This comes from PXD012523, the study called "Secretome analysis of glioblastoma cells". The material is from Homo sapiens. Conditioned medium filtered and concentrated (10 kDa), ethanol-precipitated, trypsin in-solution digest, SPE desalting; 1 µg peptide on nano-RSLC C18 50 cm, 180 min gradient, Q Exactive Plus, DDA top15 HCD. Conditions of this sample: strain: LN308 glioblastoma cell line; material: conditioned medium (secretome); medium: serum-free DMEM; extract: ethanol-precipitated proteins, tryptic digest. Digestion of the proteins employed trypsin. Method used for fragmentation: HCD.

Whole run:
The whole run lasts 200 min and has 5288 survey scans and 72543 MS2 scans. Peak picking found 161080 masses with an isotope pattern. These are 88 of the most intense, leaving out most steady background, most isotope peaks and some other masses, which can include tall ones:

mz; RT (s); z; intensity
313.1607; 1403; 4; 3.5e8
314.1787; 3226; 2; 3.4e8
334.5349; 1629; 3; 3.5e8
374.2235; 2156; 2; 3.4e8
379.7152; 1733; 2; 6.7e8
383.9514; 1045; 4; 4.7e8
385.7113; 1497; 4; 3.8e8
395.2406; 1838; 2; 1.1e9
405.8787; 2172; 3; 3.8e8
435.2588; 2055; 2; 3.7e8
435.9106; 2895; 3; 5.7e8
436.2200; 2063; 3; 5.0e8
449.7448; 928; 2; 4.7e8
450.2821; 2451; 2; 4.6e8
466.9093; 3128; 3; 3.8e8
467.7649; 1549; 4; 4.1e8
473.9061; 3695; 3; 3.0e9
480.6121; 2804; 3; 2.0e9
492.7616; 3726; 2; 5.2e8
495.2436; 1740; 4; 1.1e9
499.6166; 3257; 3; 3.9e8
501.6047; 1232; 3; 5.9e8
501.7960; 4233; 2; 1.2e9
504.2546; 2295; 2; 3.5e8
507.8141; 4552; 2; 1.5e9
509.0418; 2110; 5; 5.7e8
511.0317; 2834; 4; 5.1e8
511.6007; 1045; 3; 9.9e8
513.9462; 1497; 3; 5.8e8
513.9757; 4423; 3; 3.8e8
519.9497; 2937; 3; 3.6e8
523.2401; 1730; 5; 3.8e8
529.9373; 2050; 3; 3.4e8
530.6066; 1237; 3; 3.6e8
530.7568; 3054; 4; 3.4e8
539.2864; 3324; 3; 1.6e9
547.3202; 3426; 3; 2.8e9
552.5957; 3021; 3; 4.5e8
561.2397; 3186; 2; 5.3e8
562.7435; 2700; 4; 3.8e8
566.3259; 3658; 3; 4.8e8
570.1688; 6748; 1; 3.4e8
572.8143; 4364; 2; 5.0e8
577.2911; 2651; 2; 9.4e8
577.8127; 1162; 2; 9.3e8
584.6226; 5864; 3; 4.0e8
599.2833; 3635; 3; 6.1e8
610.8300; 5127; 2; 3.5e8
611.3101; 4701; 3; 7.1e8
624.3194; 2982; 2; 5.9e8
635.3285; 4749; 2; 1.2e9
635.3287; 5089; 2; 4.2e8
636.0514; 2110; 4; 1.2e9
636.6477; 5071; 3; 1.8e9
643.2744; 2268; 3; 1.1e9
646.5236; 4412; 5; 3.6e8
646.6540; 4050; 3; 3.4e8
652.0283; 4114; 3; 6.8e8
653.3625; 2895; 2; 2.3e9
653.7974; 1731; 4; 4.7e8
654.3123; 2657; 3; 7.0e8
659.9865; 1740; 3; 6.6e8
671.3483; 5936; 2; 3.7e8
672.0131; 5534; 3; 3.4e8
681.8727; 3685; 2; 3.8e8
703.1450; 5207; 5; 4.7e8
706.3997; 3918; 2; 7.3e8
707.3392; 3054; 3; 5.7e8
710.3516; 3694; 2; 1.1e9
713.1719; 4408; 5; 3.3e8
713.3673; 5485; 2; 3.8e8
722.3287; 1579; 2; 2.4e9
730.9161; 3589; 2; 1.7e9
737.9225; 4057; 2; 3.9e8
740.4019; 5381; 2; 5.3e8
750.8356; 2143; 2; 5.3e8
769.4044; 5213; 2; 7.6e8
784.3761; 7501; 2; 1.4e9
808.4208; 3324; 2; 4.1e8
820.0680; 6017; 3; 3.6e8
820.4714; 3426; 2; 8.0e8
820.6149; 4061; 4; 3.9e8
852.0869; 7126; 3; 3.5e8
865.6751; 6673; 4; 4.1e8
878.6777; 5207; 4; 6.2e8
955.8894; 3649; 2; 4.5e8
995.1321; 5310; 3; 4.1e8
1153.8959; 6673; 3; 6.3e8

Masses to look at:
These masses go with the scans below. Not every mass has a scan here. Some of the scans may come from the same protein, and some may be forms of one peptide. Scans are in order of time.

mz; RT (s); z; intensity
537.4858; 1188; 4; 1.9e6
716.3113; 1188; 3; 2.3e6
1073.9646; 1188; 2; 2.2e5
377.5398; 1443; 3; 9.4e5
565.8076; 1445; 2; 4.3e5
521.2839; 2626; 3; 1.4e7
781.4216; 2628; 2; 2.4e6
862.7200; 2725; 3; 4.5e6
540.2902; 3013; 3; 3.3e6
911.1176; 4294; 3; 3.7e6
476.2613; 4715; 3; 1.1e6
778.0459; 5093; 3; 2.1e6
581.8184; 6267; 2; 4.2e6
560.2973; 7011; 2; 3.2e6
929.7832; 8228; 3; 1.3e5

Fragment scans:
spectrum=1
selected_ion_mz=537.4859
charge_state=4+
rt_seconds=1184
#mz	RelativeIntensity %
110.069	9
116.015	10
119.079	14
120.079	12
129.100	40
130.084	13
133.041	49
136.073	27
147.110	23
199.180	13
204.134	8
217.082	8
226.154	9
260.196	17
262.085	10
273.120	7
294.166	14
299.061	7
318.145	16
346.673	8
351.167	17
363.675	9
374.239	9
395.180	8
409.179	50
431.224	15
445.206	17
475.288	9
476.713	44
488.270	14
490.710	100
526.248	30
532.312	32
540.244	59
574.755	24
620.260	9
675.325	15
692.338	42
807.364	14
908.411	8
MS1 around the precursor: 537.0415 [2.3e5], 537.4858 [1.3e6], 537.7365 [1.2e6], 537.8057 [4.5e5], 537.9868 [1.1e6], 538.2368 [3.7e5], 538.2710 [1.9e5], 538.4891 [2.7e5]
Labelled peaks: {"immonium H": 110.069, "y1-NH3": 130.084, "immonium Y": 136.073, "y1": 147.110, "int TD": 217.082, "y2": 260.196, "int C(cam)T": 262.085, "b6^3+": 273.120, "b2": 294.166, "y6^2+": 346.673, "y3": 374.239, "y7-H2O^2+": 395.180, "b6^2+": 409.179, "b3": 431.224, "y4": 475.288, "b7^2+": 490.710, "y5": 532.312, "b8^2+": 540.244, "b9^2+": 620.260, "y6": 692.338, "y7": 807.364, "y8": 908.411}
Match: HRHPEC(cam)YVC(cam)TDC(cam)GTNLK
Assignment confidence: secure
Could also be: -
Source protein: PDZ and LIM domain protein 1 (PDLIM1, O00151)

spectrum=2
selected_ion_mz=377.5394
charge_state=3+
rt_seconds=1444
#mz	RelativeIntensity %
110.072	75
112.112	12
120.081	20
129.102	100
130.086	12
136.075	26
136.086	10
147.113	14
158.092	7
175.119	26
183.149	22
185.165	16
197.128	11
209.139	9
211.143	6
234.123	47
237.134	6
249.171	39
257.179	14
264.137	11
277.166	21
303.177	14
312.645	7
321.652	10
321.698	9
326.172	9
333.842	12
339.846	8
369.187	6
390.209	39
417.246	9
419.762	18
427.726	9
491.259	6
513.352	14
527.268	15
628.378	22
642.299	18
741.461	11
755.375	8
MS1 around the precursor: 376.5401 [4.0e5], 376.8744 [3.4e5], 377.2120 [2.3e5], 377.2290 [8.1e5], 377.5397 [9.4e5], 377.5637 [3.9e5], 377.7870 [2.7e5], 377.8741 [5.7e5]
Labelled peaks: {"immonium H": 110.072, "a1": 112.112, "y1-NH3": 158.092, "y1": 175.119, "int HV-CO": 209.139, "int HV": 237.134, "a2": 249.171, "y5^2+": 264.137, "b2": 277.166, "y3": 303.177, "y6-H2O^2+": 312.645, "y6^2+": 321.652, "y7-H2O^2+": 369.187, "y4": 390.209, "y8^2+": 427.726, "y5": 527.268, "y6": 642.299, "y7": 755.375}
Match: (+26)-IHVIDHSGAR
Assignment confidence: probable
Could also be: -
Source protein: Tubulin-folding cofactor B (TBCB, Q99426)

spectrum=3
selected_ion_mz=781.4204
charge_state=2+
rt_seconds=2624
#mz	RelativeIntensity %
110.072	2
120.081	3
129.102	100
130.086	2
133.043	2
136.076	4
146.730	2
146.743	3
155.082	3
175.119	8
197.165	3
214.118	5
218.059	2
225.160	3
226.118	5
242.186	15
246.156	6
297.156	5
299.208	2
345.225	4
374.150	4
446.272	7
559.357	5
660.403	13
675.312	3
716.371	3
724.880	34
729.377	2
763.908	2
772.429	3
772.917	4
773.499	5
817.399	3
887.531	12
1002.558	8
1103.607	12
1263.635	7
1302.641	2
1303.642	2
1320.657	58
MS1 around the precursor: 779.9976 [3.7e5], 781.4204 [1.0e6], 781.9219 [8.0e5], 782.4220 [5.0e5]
Labelled peaks: {"immonium C(cam)": 133.043, "y1": 175.119, "int GC(cam)": 218.059, "b2-NH3": 225.160, "b2": 242.186, "y2": 246.156, "b3": 299.208, "y3": 345.225, "y4": 446.272, "y5": 559.357, "y6": 660.403, "b6": 675.312, "y13-NH3^2+": 716.371, "y13^2+": 724.880, "y8": 887.531, "y9": 1002.558, "y10": 1103.607, "y11": 1263.635, "y12-H2O": 1302.641, "y12-NH3": 1303.642, "y12": 1320.657}
Match: IKGC(cam)TDNLTLTVAR
Assignment confidence: secure
Could also be: -
Source protein: PDZ and LIM domain protein 1 (PDLIM1, O00151)

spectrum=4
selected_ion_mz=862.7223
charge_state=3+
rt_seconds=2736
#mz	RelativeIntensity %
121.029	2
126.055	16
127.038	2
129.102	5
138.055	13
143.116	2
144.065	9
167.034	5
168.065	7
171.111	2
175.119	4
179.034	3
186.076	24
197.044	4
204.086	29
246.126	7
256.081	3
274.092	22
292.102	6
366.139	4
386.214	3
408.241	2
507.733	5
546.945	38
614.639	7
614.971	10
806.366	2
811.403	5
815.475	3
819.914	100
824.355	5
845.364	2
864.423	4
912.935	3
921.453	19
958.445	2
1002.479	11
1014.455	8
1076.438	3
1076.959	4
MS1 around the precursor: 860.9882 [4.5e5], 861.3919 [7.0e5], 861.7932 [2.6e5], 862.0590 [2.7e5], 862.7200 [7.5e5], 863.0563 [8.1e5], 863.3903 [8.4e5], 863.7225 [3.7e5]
Labelled peaks: nothing assigned
Match: unknown

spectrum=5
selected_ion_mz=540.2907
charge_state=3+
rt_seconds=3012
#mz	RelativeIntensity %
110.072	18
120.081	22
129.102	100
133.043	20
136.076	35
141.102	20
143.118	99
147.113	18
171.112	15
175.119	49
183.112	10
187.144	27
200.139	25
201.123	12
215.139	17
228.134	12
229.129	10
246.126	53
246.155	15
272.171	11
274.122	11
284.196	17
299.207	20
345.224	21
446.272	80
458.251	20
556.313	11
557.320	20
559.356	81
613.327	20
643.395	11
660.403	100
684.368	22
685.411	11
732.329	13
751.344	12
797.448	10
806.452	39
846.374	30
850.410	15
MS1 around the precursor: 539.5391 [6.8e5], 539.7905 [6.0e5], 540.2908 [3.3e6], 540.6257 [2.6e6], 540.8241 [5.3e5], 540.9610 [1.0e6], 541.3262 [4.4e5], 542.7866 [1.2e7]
Relative to scan 3, this peptide measures about 57.02 Da heavier. Shared peaks include that scan's y1, y2, y3, y4, y5 and y6. Moved by the same mass: that scan's b2 to 299.207, b6 to 732.329.
Labelled peaks: {"immonium C(cam)": 133.043, "b2-H2O^2+": 141.102, "a1": 143.118, "b1": 171.112, "y1": 175.119, "int TV-H2O": 183.112, "int LT-CO": 187.144, "int NL-CO": 200.139, "int TV": 201.123, "int LT": 215.139, "int NL": 228.134, "y2-NH3": 229.129, "y2": 246.155, "b2": 299.207, "y3": 345.224, "y4": 446.272, "y5": 559.356, "y6": 660.403, "b6": 732.329, "b7": 846.374}
Match: (cam)-IKGC(cam)TDNLTLTVAR
Assignment confidence: favoured
Could also be: IK(cam)GC(cam)TDNLTLTVAR, outside chance
The site of the modification is ambiguous.
Source protein: PDZ and LIM domain protein 1 (PDLIM1, O00151)

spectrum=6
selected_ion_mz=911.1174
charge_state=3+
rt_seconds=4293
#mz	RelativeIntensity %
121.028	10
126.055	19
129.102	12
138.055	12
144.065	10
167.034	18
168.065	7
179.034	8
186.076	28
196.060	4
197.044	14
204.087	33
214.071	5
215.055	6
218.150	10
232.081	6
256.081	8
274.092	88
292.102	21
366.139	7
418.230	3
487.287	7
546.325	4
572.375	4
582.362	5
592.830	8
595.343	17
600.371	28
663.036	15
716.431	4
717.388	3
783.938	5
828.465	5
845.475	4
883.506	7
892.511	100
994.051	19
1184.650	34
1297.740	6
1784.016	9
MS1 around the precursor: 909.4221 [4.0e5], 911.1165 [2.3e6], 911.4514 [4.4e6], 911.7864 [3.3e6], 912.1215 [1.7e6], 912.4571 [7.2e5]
Labelled peaks: {"y1-H2O": 129.102, "HexNAc fragment oxonium": 138.055, "HexNAc fragment oxonium": 144.065, "HexNAc-2H2O oxonium": 168.065, "HexNAc-H2O oxonium": 186.076, "HexNAc oxonium": 204.087, "y2": 218.150, "NeuAc-H2O oxonium": 274.092, "NeuAc oxonium": 292.102, "HexHexNAc oxonium": 366.139, "y4": 418.230, "b5": 487.287, "y5": 546.325, "a6": 572.375, "b6-H2O": 582.362, "y11^2+": 592.830, "Y0^3+": 595.343, "b6": 600.371, "Y1^3+": 663.036, "y7": 716.431, "b15^2+": 783.938, "y16^2+": 828.465, "y8": 845.475, "Y0^2+": 892.511, "Y1^2+": 994.051, "y11": 1184.650, "y12": 1297.740, "Y0": 1784.016}
Match: KSATVIPEIEGIKAEAK with O-linked sugar of composition HexNAc1Hex1NeuAc2 (+947.323 Da) (unlocalised)
Assignment confidence: probable
Could also be: -
Source protein: Versican core protein (VCAN, P13611)

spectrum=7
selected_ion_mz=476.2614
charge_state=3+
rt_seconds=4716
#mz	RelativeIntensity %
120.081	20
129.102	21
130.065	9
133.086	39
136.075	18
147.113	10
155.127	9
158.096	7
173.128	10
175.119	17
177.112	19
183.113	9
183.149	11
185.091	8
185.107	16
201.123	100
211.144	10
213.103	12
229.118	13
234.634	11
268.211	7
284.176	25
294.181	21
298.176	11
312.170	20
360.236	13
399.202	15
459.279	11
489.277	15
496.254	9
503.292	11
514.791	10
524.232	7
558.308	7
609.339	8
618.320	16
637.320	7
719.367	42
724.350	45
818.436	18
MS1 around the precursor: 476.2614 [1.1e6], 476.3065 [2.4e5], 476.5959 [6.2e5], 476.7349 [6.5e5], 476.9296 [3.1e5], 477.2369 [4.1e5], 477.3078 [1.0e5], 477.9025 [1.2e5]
Labelled peaks: {"y1": 175.119, "a2": 284.176, "int SPL": 298.176, "b2": 312.170, "y3": 360.236, "b3": 399.202, "y4": 489.277, "b4": 496.254, "y9^2+": 514.791, "y10^2+": 558.308, "b5": 609.339, "y5": 618.320, "y6": 719.367, "y7": 818.436}
Match: (+26)-VWSPLVTEEGKR
Assignment confidence: probable
Could also be: -
Source protein: PDZ and LIM domain protein 1 (PDLIM1, O00151)

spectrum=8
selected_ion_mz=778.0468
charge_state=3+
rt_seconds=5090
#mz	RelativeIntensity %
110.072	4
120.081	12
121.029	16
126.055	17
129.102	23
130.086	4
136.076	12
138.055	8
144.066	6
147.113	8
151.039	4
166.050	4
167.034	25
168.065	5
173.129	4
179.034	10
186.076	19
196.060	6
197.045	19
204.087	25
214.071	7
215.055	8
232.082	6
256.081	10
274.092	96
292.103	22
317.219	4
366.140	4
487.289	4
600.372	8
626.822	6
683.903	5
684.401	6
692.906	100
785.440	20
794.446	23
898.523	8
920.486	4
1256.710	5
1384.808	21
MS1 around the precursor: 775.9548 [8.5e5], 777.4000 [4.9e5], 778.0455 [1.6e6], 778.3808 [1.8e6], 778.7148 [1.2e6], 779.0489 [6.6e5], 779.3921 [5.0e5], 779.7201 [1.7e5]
Labelled peaks: {"y1-H2O": 129.102, "y1-NH3": 130.086, "HexNAc fragment oxonium": 138.055, "HexNAc fragment oxonium": 144.066, "y1": 147.113, "HexNAc-2H2O oxonium": 168.065, "HexNAc-H2O oxonium": 186.076, "HexNAc oxonium": 204.087, "NeuAc-H2O oxonium": 274.092, "NeuAc oxonium": 292.103, "y3": 317.219, "HexHexNAc oxonium": 366.140, "b5": 487.289, "b6": 600.372, "Y0^2+": 692.906, "y7": 785.440, "Y1^2+": 794.446, "y8": 898.523, "y12": 1256.710, "Y0": 1384.808}
Match: KSATVIPEIEGIK with O-linked sugar of composition HexNAc1Hex1NeuAc2 (+947.323 Da); the site is not settled
Assignment confidence: probable
Could also be: -
Source protein: Versican core protein (VCAN, P13611)

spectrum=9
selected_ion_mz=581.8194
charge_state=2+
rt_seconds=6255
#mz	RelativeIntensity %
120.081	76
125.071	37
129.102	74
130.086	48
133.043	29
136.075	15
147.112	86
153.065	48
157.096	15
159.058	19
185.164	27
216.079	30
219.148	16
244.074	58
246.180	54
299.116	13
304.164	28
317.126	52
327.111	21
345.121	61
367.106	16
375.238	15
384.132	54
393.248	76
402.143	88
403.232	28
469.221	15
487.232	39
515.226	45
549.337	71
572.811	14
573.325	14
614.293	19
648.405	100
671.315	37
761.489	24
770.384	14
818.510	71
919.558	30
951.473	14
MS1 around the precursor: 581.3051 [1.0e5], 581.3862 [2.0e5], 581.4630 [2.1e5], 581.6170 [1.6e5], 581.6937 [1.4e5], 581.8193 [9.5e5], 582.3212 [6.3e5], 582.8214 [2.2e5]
Labelled peaks: {"immonium F": 120.081, "y1-H2O": 129.102, "y1-NH3": 130.086, "immonium C(cam)": 133.043, "y1": 147.112, "int VG": 157.096, "a1": 159.058, "a2": 216.079, "b2": 244.074, "y2": 246.180, "int GVF": 304.164, "a3": 317.126, "b3-H2O": 327.111, "b3": 345.121, "y3-H2O": 375.238, "b4-H2O": 384.132, "y3": 393.248, "b4": 402.143, "int VGVF": 403.232, "a5": 487.232, "b5": 515.226, "y5": 549.337, "parent-H2O^2+": 572.811, "b6": 614.293, "y6": 648.405, "b7": 671.315, "y7": 761.489, "b8": 770.384, "y8": 818.510, "y9": 919.558}
Match: (+26)-C(cam)GTGIVGVFVK
Assignment confidence: probable
Could also be: -
Source protein: PDZ and LIM domain protein 1 (PDLIM1, O00151)

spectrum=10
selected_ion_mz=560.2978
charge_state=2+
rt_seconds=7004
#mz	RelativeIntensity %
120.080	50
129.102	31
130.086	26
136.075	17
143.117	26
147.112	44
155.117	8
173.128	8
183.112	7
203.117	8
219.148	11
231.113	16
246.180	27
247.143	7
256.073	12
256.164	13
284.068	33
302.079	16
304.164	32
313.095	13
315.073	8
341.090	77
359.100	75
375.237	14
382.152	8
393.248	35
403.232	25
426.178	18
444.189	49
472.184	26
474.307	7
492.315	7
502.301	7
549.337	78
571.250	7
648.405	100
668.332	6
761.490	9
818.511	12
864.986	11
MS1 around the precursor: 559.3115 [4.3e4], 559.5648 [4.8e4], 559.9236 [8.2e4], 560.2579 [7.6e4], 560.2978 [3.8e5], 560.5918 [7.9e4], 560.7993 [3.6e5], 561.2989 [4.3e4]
Relative to scan 9, this peptide measures about 43.04 Da lighter. Recurring here: scan 9's y1, y2, y3, y5, y6, y7 and y8. Moved by the same mass: scan 9's b3 to 302.079, b4 to 359.100, b5 to 472.184, b6 to 571.250.
Labelled peaks: {"immonium F": 120.080, "y1-H2O": 129.102, "y1-NH3": 130.086, "y1": 147.112, "int VF-CO": 219.148, "y2": 246.180, "int VF": 247.143, "int VGV": 256.164, "b3-H2O": 284.068, "b3": 302.079, "int GVF": 304.164, "b4-H2O": 341.090, "b4": 359.100, "y3-H2O": 375.237, "y3": 393.248, "int VGVF": 403.232, "a5": 444.189, "b5": 472.184, "y4-H2O": 474.307, "y4": 492.315, "y5": 549.337, "b6": 571.250, "y6": 648.405, "y7": 761.490, "y8": 818.511}
Match: C(pyrocam)GTGIVGVFVK
Assignment confidence: favoured
Could also be: -
Source protein: PDZ and LIM domain protein 1 (PDLIM1, O00151), if the peptide is right

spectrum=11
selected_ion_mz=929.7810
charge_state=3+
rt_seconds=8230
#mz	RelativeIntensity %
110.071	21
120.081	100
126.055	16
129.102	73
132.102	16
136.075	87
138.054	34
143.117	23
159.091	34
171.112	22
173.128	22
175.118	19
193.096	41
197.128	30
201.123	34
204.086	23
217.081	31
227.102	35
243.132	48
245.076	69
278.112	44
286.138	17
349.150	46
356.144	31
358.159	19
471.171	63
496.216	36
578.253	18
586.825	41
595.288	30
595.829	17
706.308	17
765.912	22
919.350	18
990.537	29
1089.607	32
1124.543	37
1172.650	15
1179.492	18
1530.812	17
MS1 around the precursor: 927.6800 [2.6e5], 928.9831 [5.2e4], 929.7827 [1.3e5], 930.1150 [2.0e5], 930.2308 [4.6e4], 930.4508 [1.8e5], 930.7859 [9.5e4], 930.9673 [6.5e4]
Labelled peaks: {"immonium F": 120.081, "y1": 132.102, "immonium Y": 136.075, "int AV-CO": 143.117, "int AV": 171.112, "int VT-CO": 173.128, "a1": 193.096, "int VT": 201.123, "int ED-CO": 217.081, "int PE": 227.102, "y2-H2O": 243.132, "int ED": 245.076, "b2": 278.112, "int GLD": 286.138, "b3": 349.150, "int PEE": 356.144, "y3-H2O": 358.159, "int PEED": 471.171, "b4": 496.216, "b11-H2O^2+": 586.825, "b5": 595.288, "b11^2+": 595.829, "b9": 990.537, "b10": 1089.607, "b11-H2O": 1172.650, "y10": 1179.492}
Match: (cam)-YGAFVKPAVVTVGDFPEEDYGLDEI
Assignment confidence: uncertain
Could also be: -
Source protein: Tubulin-folding cofactor B (TBCB, Q99426), if the peptide is right

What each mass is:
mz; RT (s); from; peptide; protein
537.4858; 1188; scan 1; HRHPEC(cam)YVC(cam)TDC(cam)GTNLK; PDLIM1
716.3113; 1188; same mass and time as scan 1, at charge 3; HRHPEC(cam)YVC(cam)TDC(cam)GTNLK; PDLIM1
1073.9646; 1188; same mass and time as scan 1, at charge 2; HRHPEC(cam)YVC(cam)TDC(cam)GTNLK; PDLIM1
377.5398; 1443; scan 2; (+26)-IHVIDHSGAR; TBCB
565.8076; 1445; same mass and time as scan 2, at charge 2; (+26)-IHVIDHSGAR; TBCB
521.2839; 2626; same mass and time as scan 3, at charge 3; IKGC(cam)TDNLTLTVAR; PDLIM1
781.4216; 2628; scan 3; IKGC(cam)TDNLTLTVAR; PDLIM1
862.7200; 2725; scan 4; unknown; -
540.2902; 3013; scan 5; (cam)-IKGC(cam)TDNLTLTVAR (site uncertain); PDLIM1
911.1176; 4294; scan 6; KSATVIPEIEGIKAEAK, carrying O-linked sugar of composition HexNAc1Hex1NeuAc2 (+947.323 Da) at an undetermined site; VCAN
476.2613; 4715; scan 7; (+26)-VWSPLVTEEGKR; PDLIM1
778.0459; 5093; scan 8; KSATVIPEIEGIK plus O-linked sugar of composition HexNAc1Hex1NeuAc2 (+947.323 Da), site not determined; VCAN
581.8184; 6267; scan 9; (+26)-C(cam)GTGIVGVFVK; PDLIM1
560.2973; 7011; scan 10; C(pyrocam)GTGIVGVFVK (uncertain); PDLIM1, if the peptide is right
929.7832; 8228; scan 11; (cam)-YGAFVKPAVVTVGDFPEEDYGLDEI (only a guess); TBCB, if the peptide is right

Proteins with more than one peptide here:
- Scans 1, 3, 5, 7 and 9: 4 peptides of PDZ and LIM domain protein 1 (PDLIM1, O00151). These scans cover residues 70-83, 88-99, 263-273 and 278-294 of its 329 residues. Scan 10 may belong here too.
- Scans 6 and 8: 2 peptides of Versican core protein (VCAN, P13611). These scans cover residues 2698-2714 of its 3396 residues.